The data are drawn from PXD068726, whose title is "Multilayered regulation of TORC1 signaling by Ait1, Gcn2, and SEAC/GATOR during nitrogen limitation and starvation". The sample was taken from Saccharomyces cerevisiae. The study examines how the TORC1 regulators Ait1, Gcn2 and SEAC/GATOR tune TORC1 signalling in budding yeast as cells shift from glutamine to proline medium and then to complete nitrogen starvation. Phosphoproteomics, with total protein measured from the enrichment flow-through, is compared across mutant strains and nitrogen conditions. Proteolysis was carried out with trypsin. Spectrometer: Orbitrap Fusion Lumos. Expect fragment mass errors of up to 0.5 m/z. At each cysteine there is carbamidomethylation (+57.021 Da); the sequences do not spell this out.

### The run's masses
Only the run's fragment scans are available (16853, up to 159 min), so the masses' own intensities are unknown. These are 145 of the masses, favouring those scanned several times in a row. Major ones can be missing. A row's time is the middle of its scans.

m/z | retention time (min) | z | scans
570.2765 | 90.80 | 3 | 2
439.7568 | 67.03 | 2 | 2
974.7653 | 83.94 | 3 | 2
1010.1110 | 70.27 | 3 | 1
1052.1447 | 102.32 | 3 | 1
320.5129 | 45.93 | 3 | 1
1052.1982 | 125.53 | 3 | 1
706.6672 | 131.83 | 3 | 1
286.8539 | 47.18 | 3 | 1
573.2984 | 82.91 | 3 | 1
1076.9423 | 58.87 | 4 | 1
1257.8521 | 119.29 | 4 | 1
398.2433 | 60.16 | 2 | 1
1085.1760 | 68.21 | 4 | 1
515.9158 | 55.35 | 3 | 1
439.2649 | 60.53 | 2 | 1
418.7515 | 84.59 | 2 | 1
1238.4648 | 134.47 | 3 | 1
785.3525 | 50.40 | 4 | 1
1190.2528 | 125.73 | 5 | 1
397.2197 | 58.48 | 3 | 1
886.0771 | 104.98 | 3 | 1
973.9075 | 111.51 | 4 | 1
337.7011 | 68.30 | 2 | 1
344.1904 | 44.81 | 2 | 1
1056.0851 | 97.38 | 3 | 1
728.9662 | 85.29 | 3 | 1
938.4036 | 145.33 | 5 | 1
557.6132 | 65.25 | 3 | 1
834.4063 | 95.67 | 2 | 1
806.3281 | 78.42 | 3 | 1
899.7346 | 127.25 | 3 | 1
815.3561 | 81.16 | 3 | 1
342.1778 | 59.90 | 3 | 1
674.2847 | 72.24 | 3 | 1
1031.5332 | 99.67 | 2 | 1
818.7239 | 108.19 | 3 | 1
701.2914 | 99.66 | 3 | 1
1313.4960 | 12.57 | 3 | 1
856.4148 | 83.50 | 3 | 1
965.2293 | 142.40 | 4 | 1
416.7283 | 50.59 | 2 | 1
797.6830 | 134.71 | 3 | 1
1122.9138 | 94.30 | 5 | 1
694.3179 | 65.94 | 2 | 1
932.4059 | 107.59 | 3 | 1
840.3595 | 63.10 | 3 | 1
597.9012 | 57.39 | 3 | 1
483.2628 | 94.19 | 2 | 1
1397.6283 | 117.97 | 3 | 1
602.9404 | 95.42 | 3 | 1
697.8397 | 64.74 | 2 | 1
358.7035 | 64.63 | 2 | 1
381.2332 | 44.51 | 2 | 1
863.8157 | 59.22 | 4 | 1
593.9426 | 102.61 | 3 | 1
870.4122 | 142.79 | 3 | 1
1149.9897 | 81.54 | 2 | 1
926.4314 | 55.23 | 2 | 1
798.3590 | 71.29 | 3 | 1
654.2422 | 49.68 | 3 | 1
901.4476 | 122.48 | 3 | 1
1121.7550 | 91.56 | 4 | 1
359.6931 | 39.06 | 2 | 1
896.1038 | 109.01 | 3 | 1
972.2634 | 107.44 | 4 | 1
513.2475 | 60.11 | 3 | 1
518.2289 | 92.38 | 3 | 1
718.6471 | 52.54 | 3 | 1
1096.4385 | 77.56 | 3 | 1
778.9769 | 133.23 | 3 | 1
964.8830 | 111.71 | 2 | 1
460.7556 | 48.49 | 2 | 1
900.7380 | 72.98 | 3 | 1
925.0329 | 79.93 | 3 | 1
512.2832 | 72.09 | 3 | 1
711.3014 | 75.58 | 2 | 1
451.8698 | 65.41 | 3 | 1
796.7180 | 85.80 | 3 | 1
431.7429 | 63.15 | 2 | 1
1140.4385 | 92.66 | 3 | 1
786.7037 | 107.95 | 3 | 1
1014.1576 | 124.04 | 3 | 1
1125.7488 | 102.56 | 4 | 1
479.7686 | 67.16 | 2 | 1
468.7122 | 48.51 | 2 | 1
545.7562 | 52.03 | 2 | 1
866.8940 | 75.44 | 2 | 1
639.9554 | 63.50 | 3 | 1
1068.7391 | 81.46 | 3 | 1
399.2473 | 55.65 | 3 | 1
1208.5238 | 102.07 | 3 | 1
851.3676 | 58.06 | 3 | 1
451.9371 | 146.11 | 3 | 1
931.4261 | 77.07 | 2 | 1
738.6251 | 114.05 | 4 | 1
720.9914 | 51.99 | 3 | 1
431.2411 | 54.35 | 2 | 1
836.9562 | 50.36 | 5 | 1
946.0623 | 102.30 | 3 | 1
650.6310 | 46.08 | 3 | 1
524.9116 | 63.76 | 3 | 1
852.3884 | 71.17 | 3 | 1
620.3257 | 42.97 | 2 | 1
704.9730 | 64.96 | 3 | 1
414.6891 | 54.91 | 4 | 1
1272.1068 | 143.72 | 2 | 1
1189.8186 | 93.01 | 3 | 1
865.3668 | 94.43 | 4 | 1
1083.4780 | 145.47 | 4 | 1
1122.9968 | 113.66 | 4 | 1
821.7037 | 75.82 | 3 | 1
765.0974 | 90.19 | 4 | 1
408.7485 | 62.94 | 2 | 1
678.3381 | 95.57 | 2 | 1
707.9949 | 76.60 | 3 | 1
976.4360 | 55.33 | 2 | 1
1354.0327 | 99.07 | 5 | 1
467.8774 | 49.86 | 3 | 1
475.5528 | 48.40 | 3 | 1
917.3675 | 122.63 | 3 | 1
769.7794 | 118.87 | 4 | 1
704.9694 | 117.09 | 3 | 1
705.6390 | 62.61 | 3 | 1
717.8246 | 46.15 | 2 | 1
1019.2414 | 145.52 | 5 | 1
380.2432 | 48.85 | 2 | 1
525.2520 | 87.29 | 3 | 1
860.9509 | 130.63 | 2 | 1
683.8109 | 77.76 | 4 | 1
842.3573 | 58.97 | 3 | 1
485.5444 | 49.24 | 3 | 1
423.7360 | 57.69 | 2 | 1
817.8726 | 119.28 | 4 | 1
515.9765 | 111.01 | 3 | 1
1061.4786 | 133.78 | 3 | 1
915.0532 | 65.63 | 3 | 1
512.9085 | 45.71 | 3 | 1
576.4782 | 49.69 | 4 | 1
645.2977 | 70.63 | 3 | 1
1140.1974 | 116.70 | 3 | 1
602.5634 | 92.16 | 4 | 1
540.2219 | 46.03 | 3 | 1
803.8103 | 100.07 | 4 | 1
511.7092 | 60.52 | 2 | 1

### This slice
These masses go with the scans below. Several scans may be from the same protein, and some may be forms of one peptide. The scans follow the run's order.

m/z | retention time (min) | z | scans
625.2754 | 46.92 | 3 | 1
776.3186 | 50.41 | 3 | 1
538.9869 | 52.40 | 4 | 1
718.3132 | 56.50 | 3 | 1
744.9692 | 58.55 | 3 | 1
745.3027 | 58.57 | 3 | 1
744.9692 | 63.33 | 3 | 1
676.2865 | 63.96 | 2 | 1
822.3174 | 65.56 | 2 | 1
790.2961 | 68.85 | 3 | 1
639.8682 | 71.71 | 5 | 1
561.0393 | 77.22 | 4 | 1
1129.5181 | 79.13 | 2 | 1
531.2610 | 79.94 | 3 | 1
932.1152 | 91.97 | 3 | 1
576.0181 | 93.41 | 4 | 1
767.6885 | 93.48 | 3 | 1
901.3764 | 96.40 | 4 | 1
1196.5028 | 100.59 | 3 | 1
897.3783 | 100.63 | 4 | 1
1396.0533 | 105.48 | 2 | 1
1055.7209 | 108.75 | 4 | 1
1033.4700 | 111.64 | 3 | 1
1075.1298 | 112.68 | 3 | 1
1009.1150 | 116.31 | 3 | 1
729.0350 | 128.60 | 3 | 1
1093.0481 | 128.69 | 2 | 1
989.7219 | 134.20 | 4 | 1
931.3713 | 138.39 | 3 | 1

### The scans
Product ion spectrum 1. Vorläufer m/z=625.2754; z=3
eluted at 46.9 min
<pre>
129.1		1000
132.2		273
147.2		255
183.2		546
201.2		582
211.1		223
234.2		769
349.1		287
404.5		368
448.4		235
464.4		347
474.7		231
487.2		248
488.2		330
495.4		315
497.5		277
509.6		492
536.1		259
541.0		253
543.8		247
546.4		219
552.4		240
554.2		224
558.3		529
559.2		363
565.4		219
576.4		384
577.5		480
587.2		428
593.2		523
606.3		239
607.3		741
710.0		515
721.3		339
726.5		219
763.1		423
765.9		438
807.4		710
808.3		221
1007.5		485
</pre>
Possible identities:
* EVET[+79.9663]EKEEVKEDDSK	99%
Source protein: H/ACA ribonucleoprotein complex subunit CBF5 (CBF5, P33322)
Explained peaks: 129.1 y1-H2O, 147.2 y1, 201.2 a2, 211.1 b2-H2O, 234.2 y2, 349.1 y3, 464.4 y4, 509.6 b12³⁺, 577.5 b9²⁺, 593.2 y5, 710.0 y12-H3PO4²⁺, 721.3 y6, 763.1 b12²⁺

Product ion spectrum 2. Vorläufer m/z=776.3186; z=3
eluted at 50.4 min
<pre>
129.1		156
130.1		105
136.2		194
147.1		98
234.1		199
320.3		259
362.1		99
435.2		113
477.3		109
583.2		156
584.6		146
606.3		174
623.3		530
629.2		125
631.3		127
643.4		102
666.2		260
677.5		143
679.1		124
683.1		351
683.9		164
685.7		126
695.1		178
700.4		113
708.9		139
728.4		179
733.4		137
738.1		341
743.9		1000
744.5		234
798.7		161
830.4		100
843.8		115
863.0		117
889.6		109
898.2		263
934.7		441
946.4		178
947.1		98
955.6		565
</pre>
Possible identities:
* S[+79.9663]IHDESNFERSDSHEDQSK	80%
* SIHDESNFERS[+79.9663]DSHEDQSK	10%
* SIHDES[+79.9663]NFERSDSHEDQSK	5%
Positional isomers that this scan does not fully resolve.
Source protein: Coenzyme A biosynthesis protein 3 (CAB3, P36076)
Explained peaks under the best match: 129.1 y1-H2O, 147.1 y1, 234.1 y2, 362.1 y3, 435.2 b4-H3PO4, 477.3 y4, 606.3 y5, 623.3 b16-H3PO4³⁺, 683.1 y17³⁺ or b11-H2O²⁺, 700.4 b12-H3PO4²⁺, 743.9 precursor-H3PO4³⁺, 830.4 y7, 898.2 y15²⁺, 934.7 b16-H3PO4²⁺, 955.6 y16²⁺

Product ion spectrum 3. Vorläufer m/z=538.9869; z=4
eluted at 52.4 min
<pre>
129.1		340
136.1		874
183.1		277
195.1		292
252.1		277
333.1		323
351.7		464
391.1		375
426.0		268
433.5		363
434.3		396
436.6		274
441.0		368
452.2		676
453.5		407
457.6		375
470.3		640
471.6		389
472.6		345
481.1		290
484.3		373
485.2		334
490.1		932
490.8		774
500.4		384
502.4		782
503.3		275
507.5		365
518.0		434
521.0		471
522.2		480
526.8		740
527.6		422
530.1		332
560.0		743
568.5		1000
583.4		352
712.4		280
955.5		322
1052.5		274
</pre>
Possible identities:
* GHTSSISSYT[+79.9663]PNQNEHASR	25%
* GHTS[+79.9663]SISSYTPNQNEHASR	15%
* GHTSSISSY[+79.9663]TPNQNEHASR	15%
* GHT[+79.9663]SSISSYTPNQNEHASR	10%
Positional isomers that this scan does not fully resolve.
Source protein: COPII coat assembly protein SEC16 (SEC16, P48415), if the peptide is right
Explained peaks under the best match: 136.1 imm(Y), 183.1 b4-H2O²⁺, 195.1 b2, 333.1 y3, 351.7 y9³⁺, 470.3 y4 or b5, 502.4 b10-H3PO4²⁺, 526.8 y9²⁺, 568.5 y10-H3PO4²⁺, 583.4 b6, 955.5 y8, 1052.5 y9

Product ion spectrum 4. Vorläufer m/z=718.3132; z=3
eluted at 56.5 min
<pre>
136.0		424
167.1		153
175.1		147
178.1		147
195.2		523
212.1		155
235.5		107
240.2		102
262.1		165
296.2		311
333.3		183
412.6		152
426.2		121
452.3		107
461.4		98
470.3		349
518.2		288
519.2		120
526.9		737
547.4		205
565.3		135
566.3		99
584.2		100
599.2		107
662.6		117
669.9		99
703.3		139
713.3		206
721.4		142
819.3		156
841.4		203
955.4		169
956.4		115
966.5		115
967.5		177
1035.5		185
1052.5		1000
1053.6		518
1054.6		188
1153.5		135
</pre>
Possible identities:
* GHTSS[+79.9663]ISSYTPNQNEHASR	25%
* GHTSSISS[+79.9663]YTPNQNEHASR	20%
* GHTS[+79.9663]SISSYTPNQNEHASR	20%
* GHTSSIS[+79.9663]SYTPNQNEHASR	15%
Positional isomers that this scan does not fully resolve.
Source protein: COPII coat assembly protein SEC16 (SEC16, P48415)
Explained peaks under the best match: 136.0 imm(Y), 167.1 a2 or y3²⁺, 175.1 y1, 195.2 b2, 262.1 y2, 296.2 b3, 333.3 y3, 470.3 y4, 526.9 y9²⁺, 565.3 b6-H3PO4, 599.2 y5, 713.3 y6, 819.3 b8-H2O, 841.4 y7, 955.4 y8, 956.4 y8 M+1, 1035.5 y9-NH3, 1052.5 y9, 1053.6 y9 M+1, 1153.5 y10

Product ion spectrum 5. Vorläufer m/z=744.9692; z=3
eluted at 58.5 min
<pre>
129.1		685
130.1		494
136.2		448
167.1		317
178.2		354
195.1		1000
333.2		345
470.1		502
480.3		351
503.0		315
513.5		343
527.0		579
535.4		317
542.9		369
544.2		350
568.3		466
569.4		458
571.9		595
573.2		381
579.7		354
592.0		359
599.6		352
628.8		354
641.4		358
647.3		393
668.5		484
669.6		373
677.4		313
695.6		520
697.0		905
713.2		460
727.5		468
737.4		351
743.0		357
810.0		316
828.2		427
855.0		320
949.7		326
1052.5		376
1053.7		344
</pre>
Possible identities:
* GHTSS[+79.9663]ISSYT[+79.9663]PNQNEHASR	15%
* GHT[+79.9663]SSISSYT[+79.9663]PNQNEHASR	15%
* GHTS[+79.9663]SISSYT[+79.9663]PNQNEHASR	10%
* GHTSSIS[+79.9663]SYT[+79.9663]PNQNEHASR	10%
Positional isomers that this scan does not fully resolve.
Source protein: COPII coat assembly protein SEC16 (SEC16, P48415), if the peptide is right
Explained peaks under the best match: 136.2 imm(Y), 167.1 a2 or y3²⁺, 195.1 b2, 333.2 y3, 470.1 y4, 527.0 y9²⁺, 697.0 b12²⁺, 713.2 y6, 1052.5 y9

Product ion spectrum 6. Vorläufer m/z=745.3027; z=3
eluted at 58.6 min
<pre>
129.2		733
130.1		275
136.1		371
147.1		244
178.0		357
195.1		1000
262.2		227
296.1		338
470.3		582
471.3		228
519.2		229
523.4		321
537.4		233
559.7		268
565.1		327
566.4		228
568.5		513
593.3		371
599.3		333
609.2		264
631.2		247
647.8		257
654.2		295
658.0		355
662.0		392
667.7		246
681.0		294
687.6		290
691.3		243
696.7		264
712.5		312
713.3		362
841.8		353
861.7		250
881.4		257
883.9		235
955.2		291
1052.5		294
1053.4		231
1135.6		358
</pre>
Possible identities:
* GHTSSIS[+79.9663]SYT[+79.9663]PNQNEHASR with an M+1 precursor	20%
* GHTS[+79.9663]SISSYT[+79.9663]PNQNEHASR with an M+1 precursor	15%
* GHTSS[+79.9663]ISSYT[+79.9663]PNQNEHASR with an M+1 precursor	15%
* GHTSSISS[+79.9663]YT[+79.9663]PNQNEHASR with an M+1 precursor	15%
Positional isomers that this scan does not fully resolve.
Source protein: COPII coat assembly protein SEC16 (SEC16, P48415), if the peptide is right
Explained peaks under the best match: 136.1 imm(Y), 195.1 b2, 262.2 y2, 296.1 b3, 470.3 y4, 471.3 y4 M+1, 568.5 y10-H3PO4²⁺, 599.3 y5, 647.8 b12-H3PO4²⁺ or y17-H3PO4³⁺, 658.0 b17³⁺, 696.7 b12²⁺, 712.5 precursor-H3PO4³⁺, 713.3 y6, 955.2 y8, 1052.5 y9, 1053.4 y9 M+1

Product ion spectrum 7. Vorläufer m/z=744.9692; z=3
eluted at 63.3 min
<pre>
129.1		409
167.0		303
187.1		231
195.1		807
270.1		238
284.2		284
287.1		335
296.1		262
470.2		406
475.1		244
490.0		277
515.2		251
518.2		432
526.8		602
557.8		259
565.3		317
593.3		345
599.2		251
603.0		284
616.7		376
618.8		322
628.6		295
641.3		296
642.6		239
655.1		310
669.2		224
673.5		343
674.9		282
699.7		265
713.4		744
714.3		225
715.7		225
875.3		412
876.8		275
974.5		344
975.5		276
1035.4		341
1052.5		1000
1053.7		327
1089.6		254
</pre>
Possible identities:
* GHTSS[+79.9663]ISSYT[+79.9663]PNQNEHASR	15%
* GHTSSIS[+79.9663]SYT[+79.9663]PNQNEHASR	15%
* GHTSSISS[+79.9663]YT[+79.9663]PNQNEHASR	10%
* GHTS[+79.9663]SISSYT[+79.9663]PNQNEHASR	10%
Positional isomers that this scan does not fully resolve.
Source protein: COPII coat assembly protein SEC16 (SEC16, P48415), if the peptide is right
Explained peaks under the best match: 167.0 a2, 195.1 b2, 296.1 b3, 470.2 y4, 526.8 y9²⁺, 565.3 b6-H3PO4, 599.2 y5, 713.4 y6, 714.3 y6 M+1, 876.8 y15-H3PO4²⁺, 1052.5 y9, 1053.7 y9 M+1

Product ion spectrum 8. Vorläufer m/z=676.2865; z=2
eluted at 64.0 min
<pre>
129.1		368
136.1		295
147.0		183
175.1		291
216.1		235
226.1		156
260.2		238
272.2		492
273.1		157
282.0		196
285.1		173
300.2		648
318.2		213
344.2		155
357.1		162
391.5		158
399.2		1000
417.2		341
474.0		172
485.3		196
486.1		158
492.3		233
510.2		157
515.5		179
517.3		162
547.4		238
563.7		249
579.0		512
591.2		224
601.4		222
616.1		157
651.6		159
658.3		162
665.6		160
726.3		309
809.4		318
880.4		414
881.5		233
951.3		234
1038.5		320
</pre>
Possible identities:
* TNSAAT[+79.9663]FSSTER	90%
* TNS[+79.9663]AATFSSTER	5%
Positional isomers that this scan does not fully resolve.
Source protein: Phosphatase PSR1 (PSR1, Q07800)
Explained peaks under the best match: 175.1 y1, 216.1 b2, 285.1 b3-H2O, 357.1 b4-NH3, 417.2 a5, 492.3 y4, 726.3 y6, 809.4 y7-H3PO4, 880.4 y8-H3PO4, 881.5 y8-H3PO4 M+1, 951.3 y9-H3PO4, 1038.5 y10-H3PO4

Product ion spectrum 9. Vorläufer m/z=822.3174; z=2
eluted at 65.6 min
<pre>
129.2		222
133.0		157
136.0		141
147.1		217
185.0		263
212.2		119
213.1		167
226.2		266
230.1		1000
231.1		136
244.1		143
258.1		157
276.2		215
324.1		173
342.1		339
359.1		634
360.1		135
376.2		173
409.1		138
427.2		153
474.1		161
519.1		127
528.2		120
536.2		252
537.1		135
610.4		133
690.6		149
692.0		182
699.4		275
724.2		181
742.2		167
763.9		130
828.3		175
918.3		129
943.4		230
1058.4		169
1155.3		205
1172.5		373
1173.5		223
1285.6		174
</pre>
Possible identities:
* DNEINDDEYCNDK	99%
Source protein: COPII coat assembly protein SEC16 (SEC16, P48415)
Explained peaks: 129.2 y1-H2O, 136.0 imm(Y), 147.1 y1, 213.1 b2-NH3, 230.1 b2, 244.1 y2-H2O, 342.1 b3-NH3, 359.1 b3, 360.1 b3 M+1, 376.2 y3, 536.2 y4, 699.4 y5, 828.3 y6, 943.4 y7, 1058.4 y8, 1155.3 y9-NH3, 1172.5 y9, 1173.5 y9 M+1, 1285.6 y10

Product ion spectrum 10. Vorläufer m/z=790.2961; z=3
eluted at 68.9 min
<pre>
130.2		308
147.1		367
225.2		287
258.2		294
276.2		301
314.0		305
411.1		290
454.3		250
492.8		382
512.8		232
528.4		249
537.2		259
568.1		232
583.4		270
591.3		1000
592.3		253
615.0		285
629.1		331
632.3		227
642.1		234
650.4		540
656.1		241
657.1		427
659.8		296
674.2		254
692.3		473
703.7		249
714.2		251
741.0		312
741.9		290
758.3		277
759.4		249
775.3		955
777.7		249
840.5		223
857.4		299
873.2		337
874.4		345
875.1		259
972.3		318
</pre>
Possible identities:
* HSVSSGTSNS[+79.9663]EDEVDS[+79.9663]PSMEK	50%
* HSVSSGTS[+79.9663]NSEDEVDS[+79.9663]PSMEK	25%
* HSVSS[+79.9663]GTSNSEDEVDS[+79.9663]PSMEK	10%
* HSVSSGT[+79.9663]SNSEDEVDS[+79.9663]PSMEK	5%
Positional isomers that this scan does not fully resolve.
Source protein: Coenzyme A biosynthesis protein 3 (CAB3, P36076)
Explained peaks under the best match: 147.1 y1, 225.2 b2, 258.2 y2-H2O, 276.2 y2, 411.1 b4, 512.8 b10²⁺, 528.4 b11-H3PO4²⁺, 591.3 y5, 592.3 y5 M+1, 650.4 b13-H3PO4²⁺, 758.3 y6, 775.3 y7-H3PO4, 840.5 b9-NH3, 857.4 b9 or y14²⁺, 873.2 y7, 874.4 y8-H3PO4, 972.3 y8

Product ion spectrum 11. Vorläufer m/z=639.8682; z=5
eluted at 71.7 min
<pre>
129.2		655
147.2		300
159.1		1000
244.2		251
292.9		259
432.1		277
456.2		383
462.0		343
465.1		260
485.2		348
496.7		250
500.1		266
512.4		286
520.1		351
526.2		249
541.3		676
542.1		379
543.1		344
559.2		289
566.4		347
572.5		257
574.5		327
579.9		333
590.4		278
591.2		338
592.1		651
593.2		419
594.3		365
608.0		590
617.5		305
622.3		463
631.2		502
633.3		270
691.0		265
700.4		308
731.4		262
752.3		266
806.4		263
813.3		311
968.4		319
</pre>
Possible identities:
* KSESCTAADERSYSEETS[+79.9663]EDIFHGHDK	25%
* KSESCTAADERSYS[+79.9663]EETSEDIFHGHDK	15%
* KSESCTAADERSYSEET[+79.9663]SEDIFHGHDK	15%
* KSESCTAADERS[+79.9663]YSEETSEDIFHGHDK	10%
Positional isomers that this scan does not fully resolve.
Source protein: COPII coat assembly protein SEC16 (SEC16, P48415), if the peptide is right
Explained peaks under the best match: 147.2 y1, 432.1 b4, 456.2 y4, 592.1 b5, 593.2 y5, 968.4 y8

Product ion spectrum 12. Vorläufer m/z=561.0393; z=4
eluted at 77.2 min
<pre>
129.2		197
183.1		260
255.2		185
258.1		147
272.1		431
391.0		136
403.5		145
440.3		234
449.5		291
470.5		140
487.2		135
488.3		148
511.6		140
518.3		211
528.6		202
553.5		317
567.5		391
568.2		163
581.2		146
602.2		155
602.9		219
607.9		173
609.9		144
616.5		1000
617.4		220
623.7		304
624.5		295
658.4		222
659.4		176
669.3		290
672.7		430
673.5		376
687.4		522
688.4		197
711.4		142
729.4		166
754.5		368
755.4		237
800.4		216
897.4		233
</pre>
Possible identities:
* KGS[+79.9663]NNSNRPPVIPLGTQEPR	65%
* KGSNNS[+79.9663]NRPPVIPLGTQEPR	25%
Positional isomers that this scan does not fully resolve.
Source protein: COPII coat assembly protein SEC16 (SEC16, P48415)
Explained peaks under the best match: 255.2 b3-H3PO4 or y2-NH3, 272.1 y2, 581.2 b5, 616.5 b11²⁺, 623.7 b12-H3PO4²⁺, 669.3 y6-H2O, 672.7 b12²⁺ or b13-H3PO4²⁺, 687.4 y6, 688.4 y6 M+1, 800.4 y7, 897.4 y8

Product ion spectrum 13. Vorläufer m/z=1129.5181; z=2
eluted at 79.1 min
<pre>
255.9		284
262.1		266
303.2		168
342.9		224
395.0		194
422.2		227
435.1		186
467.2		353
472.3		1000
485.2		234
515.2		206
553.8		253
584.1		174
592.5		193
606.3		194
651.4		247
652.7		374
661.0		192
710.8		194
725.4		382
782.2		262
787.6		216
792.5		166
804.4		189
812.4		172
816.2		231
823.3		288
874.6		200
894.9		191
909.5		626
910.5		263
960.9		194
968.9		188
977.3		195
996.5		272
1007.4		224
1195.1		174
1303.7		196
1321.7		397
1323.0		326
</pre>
Possible identities:
* TSPSPTGPNPNNSPSPSS[+79.9663]PISR	80%
* TSPSPTGPNPNNSPSPS[+79.9663]SPISR	10%
* TSPSPTGPNPNNSPS[+79.9663]PSSPISR	5%
Positional isomers that this scan does not fully resolve.
Source protein: COPII coat assembly protein SEC16 (SEC16, P48415)
Explained peaks under the best match: 262.1 y2, 472.3 y4, 725.4 b8 or y7-H3PO4, 812.4 y8-H3PO4, 816.2 y15²⁺, 823.3 y7, 894.9 y17²⁺ or y18-H3PO4²⁺, 909.5 y9-H3PO4, 996.5 y10-H3PO4, 1007.4 y9, 1321.7 y13-H3PO4, 1323.0 y12

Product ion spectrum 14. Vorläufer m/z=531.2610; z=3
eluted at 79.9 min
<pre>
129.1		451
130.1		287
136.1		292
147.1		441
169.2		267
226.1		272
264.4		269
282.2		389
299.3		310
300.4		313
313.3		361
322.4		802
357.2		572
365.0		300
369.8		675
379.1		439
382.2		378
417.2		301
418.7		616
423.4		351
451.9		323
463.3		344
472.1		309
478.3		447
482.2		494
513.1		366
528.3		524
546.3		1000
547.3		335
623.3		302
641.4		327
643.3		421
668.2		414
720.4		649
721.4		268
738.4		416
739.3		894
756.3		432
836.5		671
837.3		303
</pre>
Possible identities:
* SGHYTPIPAGSS[+79.9663]PLK	90%
* SGHYTPIPAGS[+79.9663]SPLK	10%
Positional isomers that this scan does not fully resolve.
Source protein: H/ACA ribonucleoprotein complex subunit CBF5 (CBF5, P33322)
Explained peaks under the best match: 129.1 y1-H2O, 136.1 imm(Y), 147.1 y1, 282.2 b3, 322.4 b6²⁺, 357.2 y3, 418.7 y8²⁺, 528.3 b5-H2O, 546.3 b5, 547.3 b5 M+1, 643.3 b6, 668.2 y6, 739.3 y7, 756.3 b7, 836.5 y8, 837.3 y8 M+1

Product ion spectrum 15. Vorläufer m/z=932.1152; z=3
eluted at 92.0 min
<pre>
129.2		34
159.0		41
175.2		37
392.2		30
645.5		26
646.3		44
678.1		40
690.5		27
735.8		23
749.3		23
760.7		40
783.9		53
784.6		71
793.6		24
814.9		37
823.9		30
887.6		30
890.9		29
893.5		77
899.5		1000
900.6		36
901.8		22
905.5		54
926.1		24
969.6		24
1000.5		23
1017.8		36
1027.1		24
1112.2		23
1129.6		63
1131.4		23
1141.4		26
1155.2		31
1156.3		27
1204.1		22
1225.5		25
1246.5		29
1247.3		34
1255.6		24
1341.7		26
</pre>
Possible identities:
* S[+79.9663]VTEEVDRVNSRPDELENQEVLR with an M+1 precursor	50%
* SVT[+79.9663]EEVDRVNSRPDELENQEVLR with an M+1 precursor	25%
* SVTEEVDRVNS[+79.9663]RPDELENQEVLR with an M+1 precursor	10%
Positional isomers that this scan does not fully resolve.
Source protein: Phospholipase D1 (SPO14, P36126)
Explained peaks under the best match: 175.2 y1, 678.1 b12-H3PO4²⁺, 823.9 b14-H2O²⁺, 887.6 y7, 899.5 precursor-H3PO4³⁺, 969.6 b17-H3PO4²⁺, 1000.5 y8, 1129.6 y9, 1155.2 b20-H3PO4²⁺, 1204.1 b20²⁺, 1341.7 y11

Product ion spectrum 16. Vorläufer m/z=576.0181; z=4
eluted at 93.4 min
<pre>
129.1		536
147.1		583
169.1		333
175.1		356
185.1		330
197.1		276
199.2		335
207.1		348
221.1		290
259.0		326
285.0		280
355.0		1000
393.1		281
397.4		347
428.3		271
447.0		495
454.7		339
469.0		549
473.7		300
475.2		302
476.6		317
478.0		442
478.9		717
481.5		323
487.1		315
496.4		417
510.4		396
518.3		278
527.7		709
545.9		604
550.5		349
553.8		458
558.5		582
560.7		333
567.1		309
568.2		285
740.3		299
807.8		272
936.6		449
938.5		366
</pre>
Possible identities:
* EEIS[+79.9663]SSDDDAHVPVTEIHLK	55%
* EEISS[+79.9663]SDDDAHVPVTEIHLK	20%
* EEISSS[+79.9663]DDDAHVPVTEIHLK	15%
Positional isomers that this scan does not fully resolve.
Source protein: CTP-dependent diacylglycerol kinase 1 (DGK1, Q12382)
Explained peaks under the best match: 129.1 y1-H2O, 147.1 y1, 221.1 b4-H3PO4²⁺, 259.0 b2, 397.4 y3, 469.0 y8²⁺, 510.4 y4, 518.3 y9²⁺, 740.3 y6, 936.6 y8

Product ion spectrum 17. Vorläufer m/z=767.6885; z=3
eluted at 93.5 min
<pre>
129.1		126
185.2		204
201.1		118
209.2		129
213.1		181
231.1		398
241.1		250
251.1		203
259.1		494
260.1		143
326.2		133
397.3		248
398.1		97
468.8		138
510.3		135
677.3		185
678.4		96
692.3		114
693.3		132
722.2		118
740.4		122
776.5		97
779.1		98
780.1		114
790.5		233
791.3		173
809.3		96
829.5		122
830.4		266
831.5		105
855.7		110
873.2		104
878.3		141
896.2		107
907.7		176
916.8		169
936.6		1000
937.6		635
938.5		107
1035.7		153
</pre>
Possible identities:
* EEISSS[+79.9663]DDDAHVPVTEIHLK	75%
* EEISS[+79.9663]SDDDAHVPVTEIHLK	15%
* EEIS[+79.9663]SSDDDAHVPVTEIHLK	5%
Positional isomers that this scan does not fully resolve.
Source protein: CTP-dependent diacylglycerol kinase 1 (DGK1, Q12382)
Explained peaks under the best match: 129.1 y1-H2O, 231.1 a2, 241.1 b2-H2O, 259.1 b2, 397.3 y3, 468.8 y8²⁺, 510.3 y4, 740.4 y6, 829.5 y15-H3PO4²⁺, 873.2 y16-H3PO4²⁺, 878.3 y15²⁺, 896.2 b16²⁺, 916.8 y17-H3PO4²⁺, 936.6 y8, 937.6 y8 M+1, 1035.7 y9

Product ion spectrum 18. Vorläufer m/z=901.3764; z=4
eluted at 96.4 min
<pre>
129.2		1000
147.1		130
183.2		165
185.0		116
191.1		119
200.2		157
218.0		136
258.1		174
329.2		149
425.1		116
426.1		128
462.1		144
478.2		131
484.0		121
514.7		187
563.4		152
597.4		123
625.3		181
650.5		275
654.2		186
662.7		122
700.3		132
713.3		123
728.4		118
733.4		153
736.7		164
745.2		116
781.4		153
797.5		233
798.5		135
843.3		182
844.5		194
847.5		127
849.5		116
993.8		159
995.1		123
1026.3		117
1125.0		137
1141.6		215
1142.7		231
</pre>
Possible identities:
* AFKPLESDADKYNDVIEDES[+79.9663]DDDNM[+15.9949]STDEAK	65%
* AFKPLES[+79.9663]DADKYNDVIEDESDDDNM[+15.9949]STDEAK	20%
Positional isomers that this scan does not fully resolve.
Source protein: COPII coat assembly protein SEC16 (SEC16, P48415)
Explained peaks under the best match: 129.2 y1-H2O, 200.2 y2-H2O, 329.2 b3-H2O or y3-H2O, 563.4 y5, 650.5 y6, 797.5 y7, 798.5 y7 M+1, 847.5 b15²⁺, 1026.3 b18²⁺, 1141.6 y10

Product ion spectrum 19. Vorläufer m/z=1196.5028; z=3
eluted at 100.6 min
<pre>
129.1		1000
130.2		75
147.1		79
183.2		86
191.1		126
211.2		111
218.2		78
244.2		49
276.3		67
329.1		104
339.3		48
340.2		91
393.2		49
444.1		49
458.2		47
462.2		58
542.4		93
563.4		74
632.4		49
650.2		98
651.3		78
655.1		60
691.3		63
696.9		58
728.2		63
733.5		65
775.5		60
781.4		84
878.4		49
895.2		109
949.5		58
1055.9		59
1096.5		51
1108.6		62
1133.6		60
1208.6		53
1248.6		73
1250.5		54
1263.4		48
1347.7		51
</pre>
Possible identities:
* AFKPLESDADKYNDVIEDES[+79.9663]DDDNMSTDEAK with an M+1 precursor	50%
* AFKPLES[+79.9663]DADKYNDVIEDESDDDNMSTDEAK with an M+1 precursor	35%
Positional isomers that this scan does not fully resolve.
Source protein: COPII coat assembly protein SEC16 (SEC16, P48415), if the peptide is right
Explained peaks under the best match: 129.1 y1-H2O, 147.1 y1, 191.1 a2, 218.2 y2, 329.1 b3-H2O or y3-H2O, 462.2 y4, 650.2 y6, 781.4 y7, 878.4 y8-NH3, 895.2 b16-H2O²⁺, 1347.7 b12-H2O

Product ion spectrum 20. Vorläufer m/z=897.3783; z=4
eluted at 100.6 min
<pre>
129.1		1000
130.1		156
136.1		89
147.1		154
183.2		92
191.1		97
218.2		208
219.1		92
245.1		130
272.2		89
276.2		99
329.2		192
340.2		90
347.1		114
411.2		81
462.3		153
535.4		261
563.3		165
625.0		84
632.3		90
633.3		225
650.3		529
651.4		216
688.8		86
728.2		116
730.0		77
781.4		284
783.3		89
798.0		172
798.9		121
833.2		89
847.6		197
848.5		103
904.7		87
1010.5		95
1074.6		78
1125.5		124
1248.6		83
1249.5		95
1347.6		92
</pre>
Possible identities:
* AFKPLESDADKYNDVIEDES[+79.9663]DDDNMSTDEAK	85%
Source protein: COPII coat assembly protein SEC16 (SEC16, P48415)
Explained peaks: 129.1 y1-H2O, 136.1 imm(Y), 147.1 y1, 191.1 a2, 218.2 y2, 329.2 b3-H2O or y3-H2O, 347.1 y3, 462.3 y4, 563.3 y5, 632.3 y6-H2O, 633.3 y6-NH3, 650.3 y6, 651.4 y6 M+1, 781.4 y7, 783.3 b20³⁺, 798.0 b14²⁺, 847.6 b15²⁺, 1010.5 y9, 1074.6 b10, 1125.5 y10, 1347.6 b12-H2O

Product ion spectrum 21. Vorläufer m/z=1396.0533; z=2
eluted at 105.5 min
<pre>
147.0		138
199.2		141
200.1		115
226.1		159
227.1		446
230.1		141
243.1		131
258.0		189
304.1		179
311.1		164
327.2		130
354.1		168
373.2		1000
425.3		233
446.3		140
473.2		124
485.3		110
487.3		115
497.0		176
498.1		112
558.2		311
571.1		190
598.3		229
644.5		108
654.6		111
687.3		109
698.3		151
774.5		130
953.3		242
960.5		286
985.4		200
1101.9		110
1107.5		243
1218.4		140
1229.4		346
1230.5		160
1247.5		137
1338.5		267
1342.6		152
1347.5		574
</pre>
Possible identities:
* DREQS[+79.9663]EEEEDIEDFGESEANPEK	99%
Source protein: ISWI one complex protein 4 (IOC4, Q04213)
Explained peaks: 147.0 y1, 373.2 y3 or a3, 487.3 y4, 558.2 y5, 598.3 b5-H3PO4, 687.3 y6, 774.5 y7, 960.5 y9, 985.4 b8-H3PO4, 1107.5 y10, 1229.4 b10-H3PO4, 1230.5 b10-H3PO4 M+1, 1338.5 y22²⁺, 1342.6 b11-H3PO4, 1347.5 precursor-H3PO4²⁺

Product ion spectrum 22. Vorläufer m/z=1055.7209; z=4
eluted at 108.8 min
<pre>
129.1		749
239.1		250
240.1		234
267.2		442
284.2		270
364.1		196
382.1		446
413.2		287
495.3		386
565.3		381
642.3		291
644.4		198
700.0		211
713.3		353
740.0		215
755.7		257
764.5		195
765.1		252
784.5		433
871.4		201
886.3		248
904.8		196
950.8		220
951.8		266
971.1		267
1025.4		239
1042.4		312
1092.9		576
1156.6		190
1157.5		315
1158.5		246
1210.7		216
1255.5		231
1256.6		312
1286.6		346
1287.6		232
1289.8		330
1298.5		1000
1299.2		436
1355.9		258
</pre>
Possible identities:
* HEDLFAASGNDEKLPWEVS[+79.9663]DGEVSSGKTENSMQTSTEK	35%
* HEDLFAASGNDEKLPWEVSDGEVSS[+79.9663]GKTENSMQTSTEK	25%
* HEDLFAASGNDEKLPWEVSDGEVS[+79.9663]SGKTENSMQTSTEK	20%
Positional isomers that this scan does not fully resolve.
Source protein: COPII coat assembly protein SEC16 (SEC16, P48415), if the peptide is right
Explained peaks under the best match: 129.1 y1-H2O, 239.1 a2, 267.2 b2, 364.1 b3-H2O, 382.1 b3, 495.3 b4, 565.3 y5, 642.3 b5, 713.3 b6, 764.5 b14²⁺ or y14²⁺, 784.5 b7, 871.4 b8, 950.8 y18²⁺, 1025.4 y9, 1042.4 b10, 1156.6 y22-H3PO4²⁺, 1157.5 b11, 1158.5 b11 M+1, 1255.5 y11, 1286.6 b12, 1287.6 b12 M+1, 1289.8 y23-H2O²⁺, 1298.5 y23²⁺ or b24-H3PO4²⁺

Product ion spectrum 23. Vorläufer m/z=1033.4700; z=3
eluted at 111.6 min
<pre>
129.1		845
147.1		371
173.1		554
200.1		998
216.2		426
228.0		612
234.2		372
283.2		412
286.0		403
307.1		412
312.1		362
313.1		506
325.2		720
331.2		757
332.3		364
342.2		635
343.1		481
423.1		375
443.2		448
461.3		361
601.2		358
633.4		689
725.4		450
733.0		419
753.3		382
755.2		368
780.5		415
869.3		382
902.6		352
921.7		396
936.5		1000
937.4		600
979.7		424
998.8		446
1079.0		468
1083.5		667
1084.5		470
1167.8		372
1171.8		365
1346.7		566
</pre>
Possible identities:
* ATST[+79.9663]PGQGKQEPEDFVDFFSSESSKPSK with an M+1 precursor	60%
* ATS[+79.9663]TPGQGKQEPEDFVDFFSSESSKPSK with an M+1 precursor	20%
Positional isomers that this scan does not fully resolve.
Source protein: Epsin-3 (ENT3, P47160)
Explained peaks under the best match: 129.1 y1-H2O, 147.1 y1, 173.1 b2, 234.2 y2, 331.2 y3, 633.4 y6, 936.5 y9, 937.4 y9 M+1, 1083.5 y10, 1084.5 y10 M+1

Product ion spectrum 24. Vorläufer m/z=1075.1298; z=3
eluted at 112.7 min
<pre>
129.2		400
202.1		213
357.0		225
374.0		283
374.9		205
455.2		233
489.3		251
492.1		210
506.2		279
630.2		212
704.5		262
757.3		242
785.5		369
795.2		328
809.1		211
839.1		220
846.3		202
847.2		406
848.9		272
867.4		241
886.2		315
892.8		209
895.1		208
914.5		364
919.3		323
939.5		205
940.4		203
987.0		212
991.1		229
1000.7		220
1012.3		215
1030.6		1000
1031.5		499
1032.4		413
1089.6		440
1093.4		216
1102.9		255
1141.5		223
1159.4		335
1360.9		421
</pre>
Possible identities:
* NSGDDTSMLFQDDES[+79.9663]DQKVPWEEDVKK with an M+1 precursor	65%
* NSGDDTS[+79.9663]MLFQDDESDQKVPWEEDVKK with an M+1 precursor	10%
* NSGDDT[+79.9663]SMLFQDDESDQKVPWEEDVKK with an M+1 precursor	10%
Positional isomers that this scan does not fully resolve.
Source protein: COPII coat assembly protein SEC16 (SEC16, P48415)
Explained peaks under the best match: 129.2 y1-H2O, 202.1 b2, 489.3 y4, 785.5 y13-H3PO4²⁺, 919.3 b16²⁺, 1030.6 y8, 1031.5 y8 M+1, 1102.9 y18-H3PO4²⁺, 1159.4 y19-H3PO4²⁺

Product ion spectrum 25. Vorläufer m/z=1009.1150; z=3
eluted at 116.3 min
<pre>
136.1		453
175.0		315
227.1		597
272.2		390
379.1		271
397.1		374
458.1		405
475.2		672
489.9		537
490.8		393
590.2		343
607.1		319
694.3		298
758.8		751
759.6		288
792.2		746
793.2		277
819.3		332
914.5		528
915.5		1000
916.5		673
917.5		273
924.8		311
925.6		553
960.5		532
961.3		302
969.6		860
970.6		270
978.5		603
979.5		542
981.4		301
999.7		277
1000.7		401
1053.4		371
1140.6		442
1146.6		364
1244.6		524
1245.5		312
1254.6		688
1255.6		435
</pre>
Possible identities:
* AASHS[+79.9663]EEPLELPESTINSSFNDDSVNR	45%
* AAS[+79.9663]HSEEPLELPESTINSSFNDDSVNR	40%
Positional isomers that this scan does not fully resolve.
Source protein: COPII coat assembly protein SEC16 (SEC16, P48415)
Explained peaks under the best match: 175.0 y1, 475.2 y4, 590.2 y5, 694.3 b7-H3PO4, 792.2 b7, 793.2 b7 M+1, 819.3 y7, 981.4 b19-H3PO4²⁺, 1053.4 y9, 1140.6 y10, 1146.6 b11-H3PO4, 1244.6 b11, 1245.5 b11 M+1, 1254.6 y11, 1255.6 y11 M+1

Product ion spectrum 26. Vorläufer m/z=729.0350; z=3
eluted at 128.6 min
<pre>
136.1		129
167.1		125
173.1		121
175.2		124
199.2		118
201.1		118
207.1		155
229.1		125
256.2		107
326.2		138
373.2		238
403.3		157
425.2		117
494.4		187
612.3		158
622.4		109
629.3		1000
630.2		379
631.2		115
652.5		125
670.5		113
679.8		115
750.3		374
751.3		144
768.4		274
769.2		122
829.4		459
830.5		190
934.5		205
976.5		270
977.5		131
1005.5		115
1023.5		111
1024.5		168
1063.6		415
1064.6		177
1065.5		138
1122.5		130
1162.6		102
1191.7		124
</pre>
Possible identities:
* RFS[+79.9663]PSLPSAVSFTVPEVER	95%
Source protein: Coenzyme A biosynthesis protein 3 (CAB3, P36076)
Explained peaks: 175.2 y1, 373.2 b3-H3PO4, 403.3 y3, 612.3 y5-NH3, 629.3 y5, 630.2 y5 M+1, 750.3 b6-H2O, 768.4 b6, 769.2 b6 M+1, 829.4 y7, 830.5 y7 M+1, 934.5 b8-H2O, 976.5 y8, 977.5 y8 M+1, 1023.5 b9, 1024.5 b10-H3PO4, 1063.6 y9, 1064.6 y9 M+1, 1122.5 b10, 1162.6 y10

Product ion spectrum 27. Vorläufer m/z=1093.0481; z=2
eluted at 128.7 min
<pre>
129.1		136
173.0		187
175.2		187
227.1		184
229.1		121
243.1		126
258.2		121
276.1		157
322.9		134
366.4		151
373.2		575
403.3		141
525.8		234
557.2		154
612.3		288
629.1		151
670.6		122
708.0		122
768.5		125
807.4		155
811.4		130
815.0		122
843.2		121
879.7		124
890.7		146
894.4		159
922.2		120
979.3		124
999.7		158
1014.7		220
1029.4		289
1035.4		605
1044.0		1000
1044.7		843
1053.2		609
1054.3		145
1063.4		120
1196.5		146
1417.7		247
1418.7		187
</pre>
The same neutral mass as scan 26, at another charge and at about the same time. Shared peaks include that scan's b6, y1, y3, y5 and y9.
Possible identities:
* RFS[+79.9663]PSLPSAVSFTVPEVER	85%
* RFSPS[+79.9663]LPSAVSFTVPEVER	5%
Positional isomers that this scan does not fully resolve.
Source protein: Coenzyme A biosynthesis protein 3 (CAB3, P36076)
Explained peaks under the best match: 129.1 a1, 175.2 y1, 276.1 a2, 373.2 b3-H3PO4, 403.3 y3, 557.2 b5-H3PO4, 612.3 y5-NH3, 629.1 y5, 768.5 b6, 811.4 y7-H2O, 843.2 b16-H3PO4²⁺, 1044.0 precursor-H3PO4²⁺, 1063.4 y9, 1417.7 y13, 1418.7 y13 M+1

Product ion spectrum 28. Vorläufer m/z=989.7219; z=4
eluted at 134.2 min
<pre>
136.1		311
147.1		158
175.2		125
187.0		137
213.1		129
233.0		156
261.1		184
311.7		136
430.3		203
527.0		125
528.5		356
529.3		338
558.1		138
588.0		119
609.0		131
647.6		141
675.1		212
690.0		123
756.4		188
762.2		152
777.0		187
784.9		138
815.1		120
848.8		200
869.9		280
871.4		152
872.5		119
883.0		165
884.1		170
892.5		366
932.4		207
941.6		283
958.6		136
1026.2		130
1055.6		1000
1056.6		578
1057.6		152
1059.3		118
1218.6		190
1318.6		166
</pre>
Possible identities:
* GEDPYISLPNQEDS[+79.9663]QEEKQELQVYPSDNLVLAAR with an M+1 precursor	55%
* GEDPYIS[+79.9663]LPNQEDSQEEKQELQVYPSDNLVLAAR with an M+1 precursor	15%
* GEDPY[+79.9663]ISLPNQEDSQEEKQELQVYPSDNLVLAAR with an M+1 precursor	10%
Positional isomers that this scan does not fully resolve.
Source protein: Periodic tryptophan protein 1 (PWP1, P21304)
Explained peaks under the best match: 136.1 imm(Y), 175.2 y1, 187.0 b2, 430.3 y4, 528.5 y10²⁺, 675.1 b6, 756.4 y7, 762.2 b7, 871.4 y8, 958.6 y9, 1055.6 y10, 1056.6 y10 M+1, 1218.6 y11

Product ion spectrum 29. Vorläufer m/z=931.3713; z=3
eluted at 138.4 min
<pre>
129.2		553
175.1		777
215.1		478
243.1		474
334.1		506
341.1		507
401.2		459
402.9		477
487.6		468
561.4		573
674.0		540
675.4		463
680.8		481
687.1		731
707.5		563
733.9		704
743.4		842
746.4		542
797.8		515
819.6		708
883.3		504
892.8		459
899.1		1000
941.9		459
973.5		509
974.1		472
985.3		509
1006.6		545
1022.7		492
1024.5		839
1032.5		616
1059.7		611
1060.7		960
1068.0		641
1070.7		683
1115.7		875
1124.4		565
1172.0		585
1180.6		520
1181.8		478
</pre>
Possible identities:
* DREQS[+79.9663]EEEEDIEDFGESEANPEK with an M+1 precursor	25%
* DREQSEEEEDIEDFGES[+79.9663]EANPEK with an M+1 precursor	15%
Positional isomers that this scan does not fully resolve.
Source protein: ISWI one complex protein 4 (IOC4, Q04213), if the peptide is right
Explained peaks under the best match: 401.2 b3, 687.1 y6, 892.8 y22³⁺, 985.3 b8-H3PO4

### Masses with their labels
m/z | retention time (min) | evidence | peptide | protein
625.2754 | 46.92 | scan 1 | EVET[+79.9663]EKEEVKEDDSK | CBF5
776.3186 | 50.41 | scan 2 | S[+79.9663]IHDESNFERSDSHEDQSK (site uncertain) | CAB3
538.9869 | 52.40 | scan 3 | GHTSSISSYT[+79.9663]PNQNEHASR (only a guess) | SEC16, if the peptide is right
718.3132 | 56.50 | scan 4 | GHTSS[+79.9663]ISSYTPNQNEHASR (site uncertain) | SEC16
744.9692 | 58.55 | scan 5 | GHTSS[+79.9663]ISSYT[+79.9663]PNQNEHASR (only a guess) | SEC16, if the peptide is right
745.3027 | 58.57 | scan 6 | GHTSSIS[+79.9663]SYT[+79.9663]PNQNEHASR with an M+1 precursor (only a guess) | SEC16, if the peptide is right
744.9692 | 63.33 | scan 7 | GHTSS[+79.9663]ISSYT[+79.9663]PNQNEHASR (only a guess) | SEC16, if the peptide is right
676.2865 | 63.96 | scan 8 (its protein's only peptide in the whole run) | TNSAAT[+79.9663]FSSTER (site uncertain) | PSR1 (rests on one peptide)
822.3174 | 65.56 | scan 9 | DNEINDDEYCNDK | SEC16
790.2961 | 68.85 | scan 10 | HSVSSGTSNS[+79.9663]EDEVDS[+79.9663]PSMEK (site uncertain) | CAB3
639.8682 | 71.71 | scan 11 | KSESCTAADERSYSEETS[+79.9663]EDIFHGHDK (only a guess) | SEC16, if the peptide is right
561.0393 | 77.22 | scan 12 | KGS[+79.9663]NNSNRPPVIPLGTQEPR (site uncertain) | SEC16
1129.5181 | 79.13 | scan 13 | TSPSPTGPNPNNSPSPSS[+79.9663]PISR (site uncertain) | SEC16
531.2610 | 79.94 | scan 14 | SGHYTPIPAGSS[+79.9663]PLK (site uncertain) | CBF5
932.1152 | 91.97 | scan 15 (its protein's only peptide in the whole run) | S[+79.9663]VTEEVDRVNSRPDELENQEVLR with an M+1 precursor (site uncertain) | SPO14 (rests on one peptide)
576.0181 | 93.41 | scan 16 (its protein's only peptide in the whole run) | EEIS[+79.9663]SSDDDAHVPVTEIHLK (site uncertain) | DGK1 (rests on one peptide)
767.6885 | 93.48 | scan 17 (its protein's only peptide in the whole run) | EEISSS[+79.9663]DDDAHVPVTEIHLK (site uncertain) | DGK1 (rests on one peptide)
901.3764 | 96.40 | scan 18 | AFKPLESDADKYNDVIEDES[+79.9663]DDDNM[+15.9949]STDEAK (site uncertain) | SEC16
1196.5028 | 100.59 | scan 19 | AFKPLESDADKYNDVIEDES[+79.9663]DDDNMSTDEAK with an M+1 precursor (only a guess) | SEC16, if the peptide is right
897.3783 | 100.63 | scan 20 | AFKPLESDADKYNDVIEDES[+79.9663]DDDNMSTDEAK | SEC16
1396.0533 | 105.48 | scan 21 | DREQS[+79.9663]EEEEDIEDFGESEANPEK | IOC4
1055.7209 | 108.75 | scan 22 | HEDLFAASGNDEKLPWEVS[+79.9663]DGEVSSGKTENSMQTSTEK (only a guess) | SEC16, if the peptide is right
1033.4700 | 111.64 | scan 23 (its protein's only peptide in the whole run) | ATST[+79.9663]PGQGKQEPEDFVDFFSSESSKPSK with an M+1 precursor (site uncertain) | ENT3 (rests on one peptide)
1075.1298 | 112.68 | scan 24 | NSGDDTSMLFQDDES[+79.9663]DQKVPWEEDVKK with an M+1 precursor (site uncertain) | SEC16
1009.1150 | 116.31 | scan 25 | AASHS[+79.9663]EEPLELPESTINSSFNDDSVNR (site uncertain) | SEC16
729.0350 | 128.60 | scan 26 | RFS[+79.9663]PSLPSAVSFTVPEVER | CAB3
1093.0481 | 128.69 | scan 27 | RFS[+79.9663]PSLPSAVSFTVPEVER (site uncertain) | CAB3
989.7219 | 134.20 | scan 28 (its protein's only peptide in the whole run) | GEDPYISLPNQEDS[+79.9663]QEEKQELQVYPSDNLVLAAR with an M+1 precursor (site uncertain) | PWP1 (rests on one peptide)
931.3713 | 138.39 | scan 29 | DREQS[+79.9663]EEEEDIEDFGESEANPEK with an M+1 precursor (only a guess) | IOC4, if the peptide is right

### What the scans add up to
- Scans 1 and 14: 2 peptides of H/ACA ribonucleoprotein complex subunit CBF5 (CBF5, P33322). These scans cover residues 36-50 and 420-434 of its 483 residues.
- Scans 2, 10, 26 and 27: 3 peptides of Coenzyme A biosynthesis protein 3 (CAB3, P36076). These scans cover residues 42-60, 114-132 and 224-244 of its 571 residues.
- Scans 4, 9, 12, 13, 18, 20, 24 and 25: 7 peptides of COPII coat assembly protein SEC16 (SEC16, P48415). These scans cover residues 26-52, 227-239, 299-325, 676-695, 837-855, 1967-1997 and 2127-2148 of its 2195 residues. Scans 3, 5, 6, 7, 11, 19 and 22 may belong here too.